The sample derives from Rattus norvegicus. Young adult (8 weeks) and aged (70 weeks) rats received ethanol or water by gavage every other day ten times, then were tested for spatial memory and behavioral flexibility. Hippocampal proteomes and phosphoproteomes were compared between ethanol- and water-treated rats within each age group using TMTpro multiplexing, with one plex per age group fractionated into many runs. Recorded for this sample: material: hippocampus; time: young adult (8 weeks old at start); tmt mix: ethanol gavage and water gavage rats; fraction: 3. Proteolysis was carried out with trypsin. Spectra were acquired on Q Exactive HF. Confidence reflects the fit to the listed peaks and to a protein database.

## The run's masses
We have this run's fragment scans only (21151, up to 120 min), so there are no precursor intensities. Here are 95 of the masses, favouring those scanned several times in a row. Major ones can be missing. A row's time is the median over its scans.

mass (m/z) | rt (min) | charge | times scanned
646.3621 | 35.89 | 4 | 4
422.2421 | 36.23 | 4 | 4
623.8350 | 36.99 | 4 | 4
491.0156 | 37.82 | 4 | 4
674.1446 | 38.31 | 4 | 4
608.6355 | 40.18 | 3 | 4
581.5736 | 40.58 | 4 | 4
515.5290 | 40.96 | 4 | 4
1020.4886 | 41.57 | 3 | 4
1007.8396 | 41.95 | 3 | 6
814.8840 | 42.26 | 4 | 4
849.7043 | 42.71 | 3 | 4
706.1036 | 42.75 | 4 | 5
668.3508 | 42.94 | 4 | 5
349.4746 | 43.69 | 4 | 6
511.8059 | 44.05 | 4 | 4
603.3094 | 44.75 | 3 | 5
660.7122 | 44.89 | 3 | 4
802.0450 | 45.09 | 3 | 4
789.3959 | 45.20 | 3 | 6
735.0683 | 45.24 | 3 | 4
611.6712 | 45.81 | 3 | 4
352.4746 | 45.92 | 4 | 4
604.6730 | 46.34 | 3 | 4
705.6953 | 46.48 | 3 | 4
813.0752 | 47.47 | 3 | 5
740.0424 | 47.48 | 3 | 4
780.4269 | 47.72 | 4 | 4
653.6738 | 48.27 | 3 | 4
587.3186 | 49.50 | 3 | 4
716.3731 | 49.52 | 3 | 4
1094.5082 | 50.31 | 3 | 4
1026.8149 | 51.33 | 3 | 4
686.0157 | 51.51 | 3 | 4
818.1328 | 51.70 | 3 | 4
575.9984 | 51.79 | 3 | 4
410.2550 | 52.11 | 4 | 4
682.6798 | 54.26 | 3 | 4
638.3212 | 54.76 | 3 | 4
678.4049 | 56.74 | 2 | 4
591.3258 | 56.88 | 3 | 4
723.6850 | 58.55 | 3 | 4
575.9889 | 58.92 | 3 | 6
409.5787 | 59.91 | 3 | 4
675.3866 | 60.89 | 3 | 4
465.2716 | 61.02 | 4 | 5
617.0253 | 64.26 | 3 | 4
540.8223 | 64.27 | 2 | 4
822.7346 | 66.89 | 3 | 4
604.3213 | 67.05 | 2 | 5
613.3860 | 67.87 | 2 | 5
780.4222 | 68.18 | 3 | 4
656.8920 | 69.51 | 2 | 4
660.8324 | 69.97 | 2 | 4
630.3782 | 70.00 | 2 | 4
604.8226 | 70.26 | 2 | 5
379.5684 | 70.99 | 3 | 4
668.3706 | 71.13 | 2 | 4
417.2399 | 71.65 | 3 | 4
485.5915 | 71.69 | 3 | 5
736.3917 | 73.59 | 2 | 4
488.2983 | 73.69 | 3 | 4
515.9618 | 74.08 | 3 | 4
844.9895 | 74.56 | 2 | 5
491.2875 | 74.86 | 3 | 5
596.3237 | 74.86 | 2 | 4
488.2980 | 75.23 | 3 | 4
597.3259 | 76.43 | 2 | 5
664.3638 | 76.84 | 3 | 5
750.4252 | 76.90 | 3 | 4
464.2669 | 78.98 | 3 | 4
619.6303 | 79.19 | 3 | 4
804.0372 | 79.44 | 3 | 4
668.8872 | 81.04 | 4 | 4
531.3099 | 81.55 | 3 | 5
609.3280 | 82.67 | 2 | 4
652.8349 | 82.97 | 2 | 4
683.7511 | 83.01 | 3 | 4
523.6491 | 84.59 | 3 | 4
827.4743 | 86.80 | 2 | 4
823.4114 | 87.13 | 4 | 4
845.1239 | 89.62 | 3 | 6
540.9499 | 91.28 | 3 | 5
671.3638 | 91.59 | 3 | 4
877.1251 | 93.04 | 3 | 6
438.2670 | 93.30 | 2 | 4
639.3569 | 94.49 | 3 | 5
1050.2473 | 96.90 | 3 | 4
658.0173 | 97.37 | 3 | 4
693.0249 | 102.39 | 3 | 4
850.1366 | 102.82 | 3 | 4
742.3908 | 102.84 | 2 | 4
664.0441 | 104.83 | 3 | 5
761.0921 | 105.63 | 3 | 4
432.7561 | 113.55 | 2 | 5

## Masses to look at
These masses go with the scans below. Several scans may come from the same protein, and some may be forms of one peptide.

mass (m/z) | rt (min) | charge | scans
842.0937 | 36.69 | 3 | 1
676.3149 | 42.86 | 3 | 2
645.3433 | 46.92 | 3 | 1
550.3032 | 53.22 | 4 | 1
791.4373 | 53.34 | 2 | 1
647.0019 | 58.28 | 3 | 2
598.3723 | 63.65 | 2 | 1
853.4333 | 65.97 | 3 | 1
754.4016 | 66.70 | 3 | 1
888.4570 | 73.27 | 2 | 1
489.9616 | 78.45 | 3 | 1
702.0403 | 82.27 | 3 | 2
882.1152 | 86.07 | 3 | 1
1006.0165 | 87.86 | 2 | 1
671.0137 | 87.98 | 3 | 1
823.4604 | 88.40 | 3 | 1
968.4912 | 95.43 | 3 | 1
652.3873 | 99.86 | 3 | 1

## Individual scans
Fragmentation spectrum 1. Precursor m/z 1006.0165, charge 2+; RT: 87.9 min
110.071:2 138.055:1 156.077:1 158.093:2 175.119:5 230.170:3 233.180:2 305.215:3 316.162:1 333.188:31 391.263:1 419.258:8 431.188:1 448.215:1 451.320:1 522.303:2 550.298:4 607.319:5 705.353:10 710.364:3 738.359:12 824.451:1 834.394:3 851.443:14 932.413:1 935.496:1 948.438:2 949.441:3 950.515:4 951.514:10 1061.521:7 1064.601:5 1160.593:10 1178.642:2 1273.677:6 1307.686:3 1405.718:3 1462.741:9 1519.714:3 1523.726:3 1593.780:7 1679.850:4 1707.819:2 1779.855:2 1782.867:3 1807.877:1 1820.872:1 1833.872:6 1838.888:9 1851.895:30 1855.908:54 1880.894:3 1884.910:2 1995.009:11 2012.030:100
Suggested sequence: [+304.2071]-NMGMIVINEGSLDGTR - 99%
Protein: Phospholipid-transporting ATPase (Atp8a1, A6JDA0)
Peak assignments: 333.188 = y3, 851.443 = b5, 738.359 = b4, 705.353 = y7, 1160.593 = y11, 419.258 = b1, 1061.521 = y10, 1273.677 = y12, 175.119 = y1, 607.319 = b3, 550.298 = b2, 950.515 = b6, 710.364 = a4, 305.215 = cleaved tag, 834.394 = y8, 948.438 = y9, 522.303 = a2, 158.093 = y1-NH3, 431.188 = y4-NH3, 448.215 = y4, 391.263 = a1, 316.162 = y3-NH3

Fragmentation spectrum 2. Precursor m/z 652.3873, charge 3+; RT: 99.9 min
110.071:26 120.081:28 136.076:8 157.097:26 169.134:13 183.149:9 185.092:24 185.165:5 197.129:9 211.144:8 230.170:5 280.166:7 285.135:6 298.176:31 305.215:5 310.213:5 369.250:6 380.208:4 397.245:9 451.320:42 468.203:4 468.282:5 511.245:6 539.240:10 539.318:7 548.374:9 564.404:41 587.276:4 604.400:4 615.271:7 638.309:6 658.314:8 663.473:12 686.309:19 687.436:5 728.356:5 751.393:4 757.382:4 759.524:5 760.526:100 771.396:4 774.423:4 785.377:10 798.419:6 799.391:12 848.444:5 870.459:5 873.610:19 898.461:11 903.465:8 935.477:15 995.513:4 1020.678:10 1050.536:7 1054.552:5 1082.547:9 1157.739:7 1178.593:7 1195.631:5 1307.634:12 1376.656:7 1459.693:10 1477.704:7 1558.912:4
Suggested sequence: SPLVAAMQHFLPVLK[+304.2071] - 99%
Protein: Importin 7 (Predicted), isoform CRA_c (Ipo7, A6I801)
Peak assignments: 760.526 = y4, 451.320 = y1, 564.404 = y2, 298.176 = b3, 120.081 = imm(F), 110.071 = imm(H), 157.097 = a2, 185.092 = b2, 873.610 = y5, 935.477 = b9, 169.134 = PV-CO internal, 663.473 = y3, 1020.678 = y6, 397.245 = b4, 197.129 = PV internal, 1082.547 = b10, 183.149 = PL-CO internal, 211.144 = PL internal, 1157.739 = y7, 539.318 = b6, 280.166 = b3-H2O, 1178.593 = b11-NH3, 285.135 = HF internal, 369.250 = a4, 798.419 = b8, 1054.552 = a10, 1195.631 = b11, 310.213 = PLV internal, 468.282 = b5, 305.215 = cleaved tag, 1558.912 = y11, 468.203 = AMQH internal

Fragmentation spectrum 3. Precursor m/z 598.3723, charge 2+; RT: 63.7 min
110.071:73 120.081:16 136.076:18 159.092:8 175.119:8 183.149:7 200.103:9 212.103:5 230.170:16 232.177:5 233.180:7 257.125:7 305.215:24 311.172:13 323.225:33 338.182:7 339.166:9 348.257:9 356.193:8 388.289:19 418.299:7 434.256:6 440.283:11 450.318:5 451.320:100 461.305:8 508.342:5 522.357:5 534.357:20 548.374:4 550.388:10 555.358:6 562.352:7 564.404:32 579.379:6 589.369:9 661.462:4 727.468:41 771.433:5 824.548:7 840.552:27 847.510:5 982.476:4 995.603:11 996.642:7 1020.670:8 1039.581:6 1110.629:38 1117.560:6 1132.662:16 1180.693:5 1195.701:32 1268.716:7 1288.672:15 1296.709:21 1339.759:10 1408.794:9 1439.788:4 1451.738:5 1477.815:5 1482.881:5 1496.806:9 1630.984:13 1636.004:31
Suggested sequence: QAGVIYLK[+304.2071] - 99%
Protein: Importin 7 (Predicted), isoform CRA_c (Ipo7, A6I801)
Peak assignments: 451.320 = y1, 727.468 = y3, 564.404 = y2, 840.552 = y4, 305.215 = cleaved tag, 136.076 = imm(Y), 200.103 = b2, 339.166 = b4-NH3, 589.369 = precursor-H2O++, 356.193 = b4, 338.182 = b4-H2O, 257.125 = b3, 996.642 = y6

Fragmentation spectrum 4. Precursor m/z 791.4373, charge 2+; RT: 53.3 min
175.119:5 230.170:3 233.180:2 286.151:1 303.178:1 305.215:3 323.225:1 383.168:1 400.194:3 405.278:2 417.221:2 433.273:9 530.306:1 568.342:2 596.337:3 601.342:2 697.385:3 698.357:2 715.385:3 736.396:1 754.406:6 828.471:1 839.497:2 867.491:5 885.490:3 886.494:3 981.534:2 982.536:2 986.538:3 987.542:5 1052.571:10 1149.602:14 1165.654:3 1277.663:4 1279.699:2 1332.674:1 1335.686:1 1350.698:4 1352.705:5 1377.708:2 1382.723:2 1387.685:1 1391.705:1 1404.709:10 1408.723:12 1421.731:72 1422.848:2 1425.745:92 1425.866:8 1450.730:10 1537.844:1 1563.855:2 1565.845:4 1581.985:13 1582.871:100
Suggested sequence: [+304.2071]-QYTGINAINQR - 99%
Protein: a variant or close relative of Actin-related protein 3 (Actr3, Q4V7C7)
Peak assignments: 1149.602 = y10, 1052.571 = b7, 433.273 = b1, 754.406 = b4, 175.119 = y1, 867.491 = b5, 596.337 = b2, 400.194 = y3-NH3, 715.385 = y6, 305.215 = cleaved tag, 886.494 = y8 iso1, 986.538 = y9, 885.490 = y8, 697.385 = b3, 1165.654 = b8, 405.278 = a1, 982.536 = b6 iso1, 981.534 = b6, 601.342 = y5, 417.221 = y3, 698.357 = y6-NH3, 839.497 = a5, 568.342 = a2, 1279.699 = b9, 303.178 = y2, 286.151 = y2-NH3, 530.306 = y4, 828.471 = y7, 736.396 = b4-H2O

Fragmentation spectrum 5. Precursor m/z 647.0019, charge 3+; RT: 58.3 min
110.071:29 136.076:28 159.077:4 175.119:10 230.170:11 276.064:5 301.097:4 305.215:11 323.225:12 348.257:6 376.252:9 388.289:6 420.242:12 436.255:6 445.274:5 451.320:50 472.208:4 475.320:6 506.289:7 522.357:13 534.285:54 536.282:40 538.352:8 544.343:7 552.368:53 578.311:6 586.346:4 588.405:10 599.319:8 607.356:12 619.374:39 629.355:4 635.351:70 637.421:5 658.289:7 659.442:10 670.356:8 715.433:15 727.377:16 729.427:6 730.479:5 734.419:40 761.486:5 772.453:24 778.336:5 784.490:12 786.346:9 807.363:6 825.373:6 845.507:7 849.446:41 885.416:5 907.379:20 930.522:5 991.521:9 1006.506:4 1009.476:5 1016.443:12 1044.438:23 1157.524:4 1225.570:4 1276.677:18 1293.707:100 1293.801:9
Suggested sequence: [+304.2071]-AC[+57.0215]VVDC[+57.0215]GTGYTK[+304.2071] - 99%
Protein: Actin-related protein 3 (Actr3, Q4V7C7)
Peak assignments: 635.351 = b3, 552.368 = y2, 451.320 = y1, 849.446 = b5, 734.419 = b4, 536.282 = b2, 136.076 = imm(Y), 772.453 = y4, 715.433 = y3, 607.356 = a3, 305.215 = cleaved tag, 376.252 = b1, 348.257 = a1, 1009.476 = b6, 930.522 = y6

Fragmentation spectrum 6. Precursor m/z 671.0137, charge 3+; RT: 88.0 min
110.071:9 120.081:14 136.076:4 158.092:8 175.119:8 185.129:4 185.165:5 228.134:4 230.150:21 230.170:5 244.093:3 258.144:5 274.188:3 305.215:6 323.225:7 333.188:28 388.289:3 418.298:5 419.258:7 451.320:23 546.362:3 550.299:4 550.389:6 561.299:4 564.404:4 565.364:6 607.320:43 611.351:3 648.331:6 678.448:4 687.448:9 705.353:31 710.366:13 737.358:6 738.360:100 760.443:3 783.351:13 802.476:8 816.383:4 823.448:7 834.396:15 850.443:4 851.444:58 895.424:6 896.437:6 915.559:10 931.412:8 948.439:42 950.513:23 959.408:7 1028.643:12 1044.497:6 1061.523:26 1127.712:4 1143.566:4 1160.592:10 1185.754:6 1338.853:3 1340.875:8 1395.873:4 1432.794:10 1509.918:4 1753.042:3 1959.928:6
Same neutral mass as scan 1, in a different charge state and at about the same time. Recurring here: that scan's b6, y1, y3, y7, y8, y9, y10 and y11.
Suggested sequence: [+304.2071]-NMGMIVINEGSLDGTR - 99%
Protein: Phospholipid-transporting ATPase (Atp8a1, A6JDA0)
Peak assignments: 738.360 = b4, 851.444 = b5, 607.320 = b3, 948.439 = y9, 705.353 = y7, 333.188 = y3, 1061.523 = y10, 950.513 = b6, 834.396 = y8, 710.366 = a4, 1160.592 = y11, 175.119 = y1, 931.412 = y9-NH3, 158.092 = y1-NH3, 823.448 = a5, 419.258 = b1, 1044.497 = y10-NH3, 648.331 = y6, 305.215 = cleaved tag, 258.144 = GSL internal, 550.299 = b2, 561.299 = y5, 228.134 = IN internal, 816.383 = y8-H2O, 1143.566 = y11-NH3, 244.093 = NE internal

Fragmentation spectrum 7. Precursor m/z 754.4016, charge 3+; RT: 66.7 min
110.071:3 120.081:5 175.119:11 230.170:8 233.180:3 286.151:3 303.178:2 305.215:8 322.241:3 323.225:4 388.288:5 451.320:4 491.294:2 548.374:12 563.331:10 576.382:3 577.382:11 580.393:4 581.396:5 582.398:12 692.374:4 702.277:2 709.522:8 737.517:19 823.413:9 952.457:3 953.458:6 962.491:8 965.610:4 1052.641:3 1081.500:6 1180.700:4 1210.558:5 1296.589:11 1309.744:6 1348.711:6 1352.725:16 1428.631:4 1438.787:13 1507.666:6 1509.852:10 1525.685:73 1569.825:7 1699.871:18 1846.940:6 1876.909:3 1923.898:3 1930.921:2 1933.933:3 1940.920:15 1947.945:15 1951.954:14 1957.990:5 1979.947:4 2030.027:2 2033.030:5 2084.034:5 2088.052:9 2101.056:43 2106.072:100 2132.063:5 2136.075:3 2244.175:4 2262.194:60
Suggested sequence: [+304.2071]-K[+304.2071]PMSQEEMEFIQR - 99%
Protein: Alpha-ketoglutarate dehydrogenase subunit 4 (Kgd4, A0A8I6AK02)
Peak assignments: 737.517 = b1, 1438.787 = b7, 1296.589 = y10, 175.119 = y1, 563.331 = y4, 823.413 = y6, 709.522 = a1, 305.215 = cleaved tag, 1569.825 = b8, 1081.500 = y8, 1309.744 = b6, 1507.666 = y12-NH3, 120.081 = imm(F), 965.610 = b3, 692.374 = y5, 1180.700 = b5, 286.151 = y2-NH3, 952.457 = y7, 1052.641 = b4, 303.178 = y2

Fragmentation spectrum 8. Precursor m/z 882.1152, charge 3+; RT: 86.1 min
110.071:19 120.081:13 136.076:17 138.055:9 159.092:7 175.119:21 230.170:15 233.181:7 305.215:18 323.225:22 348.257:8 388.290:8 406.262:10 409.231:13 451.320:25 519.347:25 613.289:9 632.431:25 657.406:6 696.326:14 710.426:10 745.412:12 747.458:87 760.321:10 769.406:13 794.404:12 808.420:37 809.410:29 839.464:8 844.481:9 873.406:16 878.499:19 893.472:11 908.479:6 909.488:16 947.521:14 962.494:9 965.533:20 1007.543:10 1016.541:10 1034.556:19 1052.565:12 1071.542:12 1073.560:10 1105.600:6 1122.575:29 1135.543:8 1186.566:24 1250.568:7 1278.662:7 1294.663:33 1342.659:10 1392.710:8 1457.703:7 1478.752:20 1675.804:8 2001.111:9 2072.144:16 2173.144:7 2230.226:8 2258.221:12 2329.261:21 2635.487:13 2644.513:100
Suggested sequence: [+304.2071]-LC[+57.0215]SEVC[+57.0215]LPGTWQHDAAIINR - 90%
Protein: E3 ubiquitin-protein ligase (Rnf157, A0A8I5ZVF8)
Peak assignments: 175.119 = y1, 1478.752 = y13, 110.071 = imm(H), 305.215 = cleaved tag, 909.488 = y8, 794.404 = b4, 893.472 = b5, 159.092 = imm(W), 657.406 = y6

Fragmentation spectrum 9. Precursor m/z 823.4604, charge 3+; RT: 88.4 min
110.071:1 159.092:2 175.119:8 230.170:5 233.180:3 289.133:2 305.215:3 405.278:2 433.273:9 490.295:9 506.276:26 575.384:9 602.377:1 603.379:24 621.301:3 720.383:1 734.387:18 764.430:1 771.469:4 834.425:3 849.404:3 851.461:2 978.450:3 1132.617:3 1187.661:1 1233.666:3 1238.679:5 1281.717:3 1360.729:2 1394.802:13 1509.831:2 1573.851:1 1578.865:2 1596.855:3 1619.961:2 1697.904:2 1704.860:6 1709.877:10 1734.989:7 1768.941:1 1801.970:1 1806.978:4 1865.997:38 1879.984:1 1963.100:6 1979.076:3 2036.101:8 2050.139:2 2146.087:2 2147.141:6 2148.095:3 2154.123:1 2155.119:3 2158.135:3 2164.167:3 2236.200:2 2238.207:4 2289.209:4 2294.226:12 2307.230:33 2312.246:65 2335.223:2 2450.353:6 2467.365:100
Suggested sequence: [+304.2071]-QGLPATSDIK[+304.2071]DIDSLMR - 99%
Protein: Phospholipid-transporting ATPase (Atp8a1, A6JDA0)
Peak assignments: 1865.997 = y14, 506.276 = y4, 603.379 = b3, 734.387 = y6, 1394.802 = y9, 575.384 = a3, 433.273 = b1, 490.295 = b2, 175.119 = y1, 2036.101 = y16, 1734.989 = b11, 1963.100 = b13, 771.469 = b5, 305.215 = cleaved tag, 1596.855 = y11, 1979.076 = y15, 621.301 = y5, 1281.717 = y8, 1697.904 = y12, 1509.831 = y10, 2050.139 = b14, 289.133 = y2-NH3, 1619.961 = b10, 405.278 = a1, 1187.661 = b9, 1768.941 = y13

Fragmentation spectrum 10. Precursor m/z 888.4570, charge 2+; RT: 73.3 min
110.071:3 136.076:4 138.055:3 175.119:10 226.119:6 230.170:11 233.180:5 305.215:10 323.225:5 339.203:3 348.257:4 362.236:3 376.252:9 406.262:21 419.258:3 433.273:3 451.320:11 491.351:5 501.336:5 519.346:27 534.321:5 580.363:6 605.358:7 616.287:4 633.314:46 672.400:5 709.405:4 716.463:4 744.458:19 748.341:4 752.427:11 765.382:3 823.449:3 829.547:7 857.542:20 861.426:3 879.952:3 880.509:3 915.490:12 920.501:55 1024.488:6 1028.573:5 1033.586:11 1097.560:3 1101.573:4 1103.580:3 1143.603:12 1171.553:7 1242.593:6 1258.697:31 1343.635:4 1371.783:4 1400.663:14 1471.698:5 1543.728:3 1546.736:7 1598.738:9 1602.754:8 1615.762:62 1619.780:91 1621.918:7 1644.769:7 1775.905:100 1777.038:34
Suggested sequence: [+304.2071]-AGTAFYIDQC[+57.0215]AVR - 99%
Protein: von Willebrand factor A domain-containing protein 8 (Vwa8, A0A0G2K3W1)
Peak assignments: 1775.905 = precursor, 633.314 = y5, 1400.663 = y12, 1143.603 = b8, 915.490 = b6, 752.427 = b5, 175.119 = y1, 305.215 = cleaved tag, 376.252 = b1, 605.358 = b4, 1171.553 = y9, 1242.593 = y10, 1024.488 = y8, 534.321 = b3, 1028.573 = b7, 348.257 = a1, 748.341 = y6, 136.076 = imm(Y), 616.287 = y5-NH3, 1343.635 = y11, 861.426 = y7, 433.273 = b2, 879.952 = precursor-NH3++
Probable co-eluting peptide: [+304.2071]-TLPQLPNEEK[+304.2071] [z=2] - 451.320 = y1, 519.346 = b2, 580.363 = y2, 709.405 = y3, 744.458 = b4, 823.449 = y4, 857.542 = b5, 920.501 = y5, 1033.586 = y6, 1258.697 = y8, 1371.783 = y9

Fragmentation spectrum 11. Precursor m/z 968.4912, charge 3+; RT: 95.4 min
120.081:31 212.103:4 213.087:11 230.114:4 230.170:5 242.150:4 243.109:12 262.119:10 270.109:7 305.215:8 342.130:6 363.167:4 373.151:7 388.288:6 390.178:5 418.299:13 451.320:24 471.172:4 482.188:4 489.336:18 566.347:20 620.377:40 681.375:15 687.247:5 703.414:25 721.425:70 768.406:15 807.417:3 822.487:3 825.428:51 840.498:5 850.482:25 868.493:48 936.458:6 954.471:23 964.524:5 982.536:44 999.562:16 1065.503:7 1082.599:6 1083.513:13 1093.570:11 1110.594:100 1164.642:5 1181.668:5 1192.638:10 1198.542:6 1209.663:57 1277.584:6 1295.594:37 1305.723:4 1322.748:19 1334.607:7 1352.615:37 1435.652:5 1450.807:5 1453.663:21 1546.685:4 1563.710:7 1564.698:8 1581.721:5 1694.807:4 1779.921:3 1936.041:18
Suggested sequence: [+304.2071]-LAMTFNQVIQTGPDEEGSDDK[+304.2071] - 99%
Protein: Importin 7 (Predicted), isoform CRA_c (Ipo7, A6I801)
Peak assignments: 1110.594 = b7, 721.425 = b4, 1209.663 = b8, 825.428 = y5, 868.493 = b5, 982.536 = b6, 620.377 = b3, 1295.594 = y9, 1352.615 = y10, 120.081 = imm(F), 850.482 = b5-H2O, 703.414 = b4-H2O, 451.320 = y1, 954.471 = y6, 1453.663 = y11, 566.347 = y2, 1322.748 = b9, 489.336 = b2, 681.375 = y3, 768.406 = y4, 418.299 = b1, 1083.513 = y7, 243.109 = NQ internal, 1093.570 = b7-NH3, 213.087 = PD internal, 262.119 = FN internal, 1192.638 = b8-NH3, 1564.698 = y12-NH3, 305.215 = cleaved tag, 1065.503 = y7-H2O, 1563.710 = y12-H2O, 1334.607 = y10-H2O, 270.109 = GPD internal, 1082.599 = a7, 936.458 = y6-H2O, 1277.584 = y9-H2O, 1198.542 = y8, 342.130 = PDE internal, 1181.668 = a8, 964.524 = b6-H2O, 1450.807 = b10, 1581.721 = y12, 1435.652 = y11-H2O, 840.498 = a5, 390.178 = FNQ internal, 363.167 = TFN internal, 242.150 = IQ internal, 230.114 = QT internal, 1305.723 = b9-NH3, 1694.807 = y13, 471.172 = PDEE internal, 212.103 = QT-H2O internal, 807.417 = y5-H2O

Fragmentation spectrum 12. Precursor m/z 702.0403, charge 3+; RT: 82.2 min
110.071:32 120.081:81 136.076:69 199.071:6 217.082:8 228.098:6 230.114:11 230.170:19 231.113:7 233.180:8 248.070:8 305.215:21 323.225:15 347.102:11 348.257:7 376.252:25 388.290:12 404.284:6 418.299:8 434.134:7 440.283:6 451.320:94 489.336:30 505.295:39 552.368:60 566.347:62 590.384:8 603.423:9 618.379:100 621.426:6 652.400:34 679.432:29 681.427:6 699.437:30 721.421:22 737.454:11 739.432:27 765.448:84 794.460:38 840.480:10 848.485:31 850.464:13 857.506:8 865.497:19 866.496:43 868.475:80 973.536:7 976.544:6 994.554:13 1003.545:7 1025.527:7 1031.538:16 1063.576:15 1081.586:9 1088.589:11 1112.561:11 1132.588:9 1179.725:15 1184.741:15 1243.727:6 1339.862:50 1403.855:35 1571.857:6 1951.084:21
Suggested sequence: [+304.2071]-ALYSEYTDGTFTK[+304.2071] - 99%
Protein: Ceruloplasmin (Cp, A0A8I6A708)
Peak assignments: 451.320 = y1, 120.081 = imm(F), 868.475 = b5, 136.076 = imm(Y), 552.368 = y2, 652.400 = b3, 699.437 = y3, 489.336 = b2, 739.432 = b4, 376.252 = b1, 721.421 = b4-H2O, 305.215 = cleaved tag, 1031.538 = b6, 850.464 = b5-H2O, 840.480 = y5-NH3, 1132.588 = b7, 217.082 = SE internal, 857.506 = y5, 348.257 = a1, 1003.545 = a6, 199.071 = SE-H2O internal, 681.427 = y3-H2O

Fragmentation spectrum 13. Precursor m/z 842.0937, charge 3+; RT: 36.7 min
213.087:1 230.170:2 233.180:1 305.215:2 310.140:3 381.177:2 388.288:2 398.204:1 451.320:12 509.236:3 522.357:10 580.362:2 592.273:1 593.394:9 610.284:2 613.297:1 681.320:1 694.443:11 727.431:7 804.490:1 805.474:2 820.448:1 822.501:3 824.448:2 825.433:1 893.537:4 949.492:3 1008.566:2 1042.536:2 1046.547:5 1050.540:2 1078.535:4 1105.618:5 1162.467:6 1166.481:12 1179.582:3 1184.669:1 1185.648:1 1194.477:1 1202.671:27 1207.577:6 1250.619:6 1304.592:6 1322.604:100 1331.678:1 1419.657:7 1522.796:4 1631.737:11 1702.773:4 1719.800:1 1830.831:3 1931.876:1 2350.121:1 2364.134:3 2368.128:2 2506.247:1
Suggested sequence: [+304.2071]-RTEEEEEDPPDAQTAAK[+304.2071] - 99%
Protein: Regulator of G-protein signaling 10 (Rgs10, P49806)
Peak assignments: 1322.604 = b8, 1202.671 = y9, 451.320 = y1, 1631.737 = b11, 694.443 = y4, 522.357 = y2, 593.394 = y3, 1419.657 = b9, 1304.592 = b8-H2O, 1207.577 = b7, 1105.618 = y8, 1078.535 = b6, 893.537 = y6, 1702.773 = b12, 1179.582 = a7, 310.140 = DPP internal, 1830.831 = b13, 509.236 = PPDAQ internal, 949.492 = b5, 822.501 = y5, 305.215 = cleaved tag, 1008.566 = y7, 381.177 = PPDA internal, 1050.540 = a6, 805.474 = y5-NH3, 610.284 = PPDAQT internal, 1184.669 = y9-H2O, 820.448 = b4, 804.490 = y5-H2O, 1185.648 = y9-NH3, 213.087 = DP internal, 1931.876 = b14

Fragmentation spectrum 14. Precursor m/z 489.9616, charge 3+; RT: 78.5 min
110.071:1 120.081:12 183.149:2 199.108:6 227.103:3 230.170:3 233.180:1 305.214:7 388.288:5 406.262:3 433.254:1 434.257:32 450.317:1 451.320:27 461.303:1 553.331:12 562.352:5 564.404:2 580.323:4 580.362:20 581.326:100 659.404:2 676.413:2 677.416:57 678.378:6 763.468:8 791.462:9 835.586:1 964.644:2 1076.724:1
Suggested sequence: [+304.2071]-EFPLPEK[+304.2071] - 99%
Protein: von Willebrand factor A domain-containing protein 8 (Vwa8, A0A0G2K3W1)
Peak assignments: 581.326 = b2, 677.416 = y3, 434.257 = b1, 451.320 = y1, 580.362 = y2, 120.081 = imm(F), 553.331 = a2, 791.462 = b4, 763.468 = a4, 305.214 = cleaved tag, 199.108 = PE-CO internal, 678.378 = b3, 562.352 = y2-H2O, 227.103 = PE internal, 406.262 = a1, 659.404 = y3-H2O

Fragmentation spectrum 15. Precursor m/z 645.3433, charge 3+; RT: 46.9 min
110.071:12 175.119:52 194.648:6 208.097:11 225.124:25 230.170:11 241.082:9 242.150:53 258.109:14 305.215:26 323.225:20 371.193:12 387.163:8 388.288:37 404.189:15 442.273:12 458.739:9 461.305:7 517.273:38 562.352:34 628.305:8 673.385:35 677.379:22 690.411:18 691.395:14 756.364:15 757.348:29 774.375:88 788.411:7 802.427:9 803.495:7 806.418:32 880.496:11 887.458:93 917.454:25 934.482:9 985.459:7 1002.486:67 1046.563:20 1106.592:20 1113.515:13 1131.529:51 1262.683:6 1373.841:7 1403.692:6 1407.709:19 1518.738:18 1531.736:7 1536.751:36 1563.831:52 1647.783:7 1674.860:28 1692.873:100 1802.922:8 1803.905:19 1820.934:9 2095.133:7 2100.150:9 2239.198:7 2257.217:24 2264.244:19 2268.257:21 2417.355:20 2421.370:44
Suggested sequence: LQEK[+304.2071]EDLQELNDR - 99%
Protein: Prelamin-A/C (Lmna, P48679)
Peak assignments: 1692.873 = y11, 887.458 = y7, 774.375 = y6, 1002.486 = y8, 242.150 = b2, 1563.831 = y10, 175.119 = y1, 1131.529 = y9, 517.273 = y4, 673.385 = EK[+304.2071]E-H2O internal, 562.352 = EK[+304.2071] internal, 806.418 = EK[+304.2071]ED internal, 757.348 = y6-NH3, 1674.860 = y11-H2O, 305.215 = cleaved tag, 225.124 = b2-NH3, 677.379 = K[+304.2071]ED internal, 1803.905 = y12-NH3, 690.411 = QEK[+304.2071] internal, 404.189 = y3, 756.364 = y6-H2O, 258.109 = QE internal, 691.395 = EK[+304.2071]E internal, 1113.515 = y9-H2O, 371.193 = b3, 1820.934 = y12, 387.163 = y3-NH3, 1802.922 = y12-H2O, 628.305 = y5-H2O, 803.495 = b4, 985.459 = y8-NH3

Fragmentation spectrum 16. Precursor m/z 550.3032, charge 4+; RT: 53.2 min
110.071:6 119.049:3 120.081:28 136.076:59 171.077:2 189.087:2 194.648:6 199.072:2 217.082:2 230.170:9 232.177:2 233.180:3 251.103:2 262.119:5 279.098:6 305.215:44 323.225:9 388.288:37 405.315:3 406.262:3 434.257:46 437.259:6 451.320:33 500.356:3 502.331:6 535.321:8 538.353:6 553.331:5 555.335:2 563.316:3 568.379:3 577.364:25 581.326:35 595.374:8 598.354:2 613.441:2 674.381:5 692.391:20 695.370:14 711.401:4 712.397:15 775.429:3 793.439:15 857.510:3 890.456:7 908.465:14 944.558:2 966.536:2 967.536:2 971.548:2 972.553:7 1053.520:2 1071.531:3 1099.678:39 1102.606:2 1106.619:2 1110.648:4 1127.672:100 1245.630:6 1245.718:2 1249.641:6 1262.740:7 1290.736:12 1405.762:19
Suggested sequence: unknown

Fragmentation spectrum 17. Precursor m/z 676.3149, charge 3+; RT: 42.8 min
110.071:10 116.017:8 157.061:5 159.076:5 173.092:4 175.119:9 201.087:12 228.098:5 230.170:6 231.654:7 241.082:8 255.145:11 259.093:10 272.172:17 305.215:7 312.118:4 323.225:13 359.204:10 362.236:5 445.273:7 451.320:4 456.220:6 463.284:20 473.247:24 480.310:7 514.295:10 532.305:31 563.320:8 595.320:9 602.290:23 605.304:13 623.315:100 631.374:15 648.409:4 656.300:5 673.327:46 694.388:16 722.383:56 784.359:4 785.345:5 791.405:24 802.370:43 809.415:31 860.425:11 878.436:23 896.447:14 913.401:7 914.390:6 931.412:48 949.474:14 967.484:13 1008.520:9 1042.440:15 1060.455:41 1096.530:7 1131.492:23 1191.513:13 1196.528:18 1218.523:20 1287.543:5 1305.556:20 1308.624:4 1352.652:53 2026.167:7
Suggested sequence: [+304.2071]-GTC[+57.0215]VSSAEEEAENSPR - 99%
Protein: Ephrin type-A receptor 7 (Epha7, P54759)
Peak assignments: 623.315 = b3, 722.383 = b4, 931.412 = y8, 673.327 = y6, 802.370 = y7, 1060.455 = y9, 809.415 = b5, 473.247 = y4, 791.405 = b5-H2O, 602.290 = y5, 1131.492 = y10, 878.436 = b6-H2O, 463.284 = b2, 1218.523 = y11, 1305.556 = y12, 272.172 = y2, 694.388 = a4, 1042.440 = y9-H2O, 949.474 = b7-H2O, 896.447 = b6, 605.304 = b3-H2O, 967.484 = b7, 201.087 = AE internal, 255.145 = y2-NH3, 359.204 = y3, 259.093 = EE internal, 175.119 = y1, 595.320 = a3, 241.082 = EE-H2O internal, 1096.530 = b8, 445.273 = b2-H2O, 913.401 = y8-H2O, 305.215 = cleaved tag, 914.390 = y8-NH3, 456.220 = y4-NH3, 1287.543 = y12-H2O, 159.076 = SA internal, 785.345 = y7-NH3, 362.236 = b1, 656.300 = y6-NH3, 784.359 = y7-H2O, 173.092 = AE-CO internal

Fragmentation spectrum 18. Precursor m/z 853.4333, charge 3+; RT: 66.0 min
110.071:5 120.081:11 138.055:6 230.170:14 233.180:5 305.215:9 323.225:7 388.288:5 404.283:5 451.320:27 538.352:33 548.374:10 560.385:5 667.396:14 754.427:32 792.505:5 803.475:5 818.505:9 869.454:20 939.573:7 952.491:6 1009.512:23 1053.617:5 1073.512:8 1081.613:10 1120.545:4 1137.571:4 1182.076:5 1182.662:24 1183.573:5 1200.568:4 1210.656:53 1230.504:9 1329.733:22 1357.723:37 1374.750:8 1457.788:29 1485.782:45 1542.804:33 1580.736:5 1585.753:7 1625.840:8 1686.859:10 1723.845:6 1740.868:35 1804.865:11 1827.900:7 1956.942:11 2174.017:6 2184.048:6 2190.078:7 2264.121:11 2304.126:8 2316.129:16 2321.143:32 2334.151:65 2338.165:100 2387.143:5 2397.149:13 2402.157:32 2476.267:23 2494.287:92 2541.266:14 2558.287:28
Suggested sequence: [+304.2071]-VRPYFNEFQGM[+15.9949]DSESK[+304.2071] - 99%
Protein: Roundabout guidance receptor 2 (Robo2, A0ABK0LCL0)
Peak assignments: 1210.656 = b7, 1485.782 = b9, 1357.723 = b8, 1740.868 = b12-CH4SO, 538.352 = y2, 1542.804 = b10, 754.427 = y4, 1457.788 = a9, 2558.287 = precursor, 451.320 = y1, 1182.662 = a7, 1009.512 = y7-CH4SO, 1329.733 = a8, 869.454 = y5, 667.396 = y3, 1956.942 = b14-CH4SO, 120.081 = imm(F), 1804.865 = b12, 1081.613 = b6, 305.215 = cleaved tag, 1073.512 = y7, 1625.840 = b11-CH4SO, 1827.900 = b13-CH4SO, 952.491 = y6-CH4SO, 803.475 = b4-NH3, 404.283 = b1, 1053.617 = a6, 560.385 = b2, 1137.571 = y8-CH4SO

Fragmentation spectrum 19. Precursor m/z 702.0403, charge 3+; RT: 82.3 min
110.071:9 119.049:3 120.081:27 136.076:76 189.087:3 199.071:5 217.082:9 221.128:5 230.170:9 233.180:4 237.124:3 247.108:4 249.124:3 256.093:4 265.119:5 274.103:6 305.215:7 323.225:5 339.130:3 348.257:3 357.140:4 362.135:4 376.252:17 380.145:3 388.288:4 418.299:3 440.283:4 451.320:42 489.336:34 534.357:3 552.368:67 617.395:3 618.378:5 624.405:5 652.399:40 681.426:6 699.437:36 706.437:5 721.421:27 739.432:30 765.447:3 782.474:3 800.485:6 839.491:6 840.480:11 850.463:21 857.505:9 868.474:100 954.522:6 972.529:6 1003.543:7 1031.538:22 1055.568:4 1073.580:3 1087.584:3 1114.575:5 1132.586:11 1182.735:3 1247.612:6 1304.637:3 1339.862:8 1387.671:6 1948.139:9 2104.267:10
The same precursor as scan 12 and at about the same time. The peaks in common include scan 12's b4, b5, b6, b7, y1, y2, y3 and y5.
Suggested sequence: [+304.2071]-ALYSEYTDGTFTK[+304.2071] - 99%
Protein: Ceruloplasmin (Cp, A0A8I6A708)
Peak assignments: 868.474 = b5, 136.076 = imm(Y), 552.368 = y2, 451.320 = y1, 652.399 = b3, 699.437 = y3, 489.336 = b2, 739.432 = b4, 721.421 = b4-H2O, 120.081 = imm(F), 1031.538 = b6, 850.463 = b5-H2O, 376.252 = b1, 840.480 = y5-NH3, 1132.586 = b7, 857.505 = y5, 217.082 = SE internal, 305.215 = cleaved tag, 1003.543 = a6, 681.426 = y3-H2O, 972.529 = y6, 1387.671 = b10-H2O, 1247.612 = b8, 274.103 = TDG internal, 800.485 = y4, 954.522 = y6-H2O, 839.491 = y5-H2O, 265.119 = YT internal, 221.128 = TF-CO internal, 199.071 = SE-H2O internal, 624.405 = a3, 1114.575 = b7-H2O, 247.108 = YT-H2O internal, 362.135 = YSE-H2O internal, 1055.568 = y7-H2O, 256.093 = TDG-H2O internal, 348.257 = a1, 1073.580 = y7, 1304.637 = b9, 782.474 = y4-H2O, 380.145 = YSE internal, 534.357 = y2-H2O, 249.124 = TF internal, 237.124 = YT-CO internal, 189.087 = SE-CO internal

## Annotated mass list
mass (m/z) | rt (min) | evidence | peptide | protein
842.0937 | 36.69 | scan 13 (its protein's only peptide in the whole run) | [+304.2071]-RTEEEEEDPPDAQTAAK[+304.2071] | Rgs10 (rests on one peptide)
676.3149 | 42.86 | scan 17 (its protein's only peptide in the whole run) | [+304.2071]-GTC[+57.0215]VSSAEEEAENSPR | Epha7 (rests on one peptide)
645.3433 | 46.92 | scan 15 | LQEK[+304.2071]EDLQELNDR | Lmna
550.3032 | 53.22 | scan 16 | no label | -
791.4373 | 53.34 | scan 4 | [+304.2071]-QYTGINAINQR | a variant or close relative of Actr3
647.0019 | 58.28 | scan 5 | [+304.2071]-AC[+57.0215]VVDC[+57.0215]GTGYTK[+304.2071] | Actr3
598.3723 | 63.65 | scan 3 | QAGVIYLK[+304.2071] | Ipo7
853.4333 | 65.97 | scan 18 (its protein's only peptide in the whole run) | [+304.2071]-VRPYFNEFQGM[+15.9949]DSESK[+304.2071] | Robo2 (rests on one peptide)
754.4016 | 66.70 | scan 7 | [+304.2071]-K[+304.2071]PMSQEEMEFIQR | Kgd4
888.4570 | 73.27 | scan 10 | [+304.2071]-AGTAFYIDQC[+57.0215]AVR | Vwa8
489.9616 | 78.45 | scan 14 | [+304.2071]-EFPLPEK[+304.2071] | Vwa8
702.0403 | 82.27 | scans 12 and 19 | [+304.2071]-ALYSEYTDGTFTK[+304.2071] | Ceruloplasmin (A0A8I6A708)
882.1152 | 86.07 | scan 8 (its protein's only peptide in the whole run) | [+304.2071]-LC[+57.0215]SEVC[+57.0215]LPGTWQHDAAIINR | Rnf157 (rests on one peptide)
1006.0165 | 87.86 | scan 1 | [+304.2071]-NMGMIVINEGSLDGTR | Atp8a1
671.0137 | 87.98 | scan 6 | [+304.2071]-NMGMIVINEGSLDGTR | Atp8a1
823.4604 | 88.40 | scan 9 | [+304.2071]-QGLPATSDIK[+304.2071]DIDSLMR | Atp8a1
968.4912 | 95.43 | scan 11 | [+304.2071]-LAMTFNQVIQTGPDEEGSDDK[+304.2071] | Ipo7
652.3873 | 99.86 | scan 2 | SPLVAAMQHFLPVLK[+304.2071] | Ipo7

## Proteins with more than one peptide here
- Scans 1, 6 and 9: 2 peptides of Phospholipid-transporting ATPase (Atp8a1, A6JDA0). These scans cover residues 198-214 and 690-705 of its 1088 residues.
- Scans 2, 3 and 11: 3 peptides of Importin 7 (Predicted), isoform CRA_c (Ipo7, A6I801). These scans cover residues 54-61, 168-182 and 584-604 of its 1038 residues.
- Scans 4 and 5: 2 peptides of Actin-related protein 3 (Actr3, Q4V7C7) or of its close relatives.
- Scans 10 and 14: 2 peptides of von Willebrand factor A domain-containing protein 8 (Vwa8, A0A0G2K3W1). These scans cover residues 152-164 and 1038-1044 of its 1905 residues.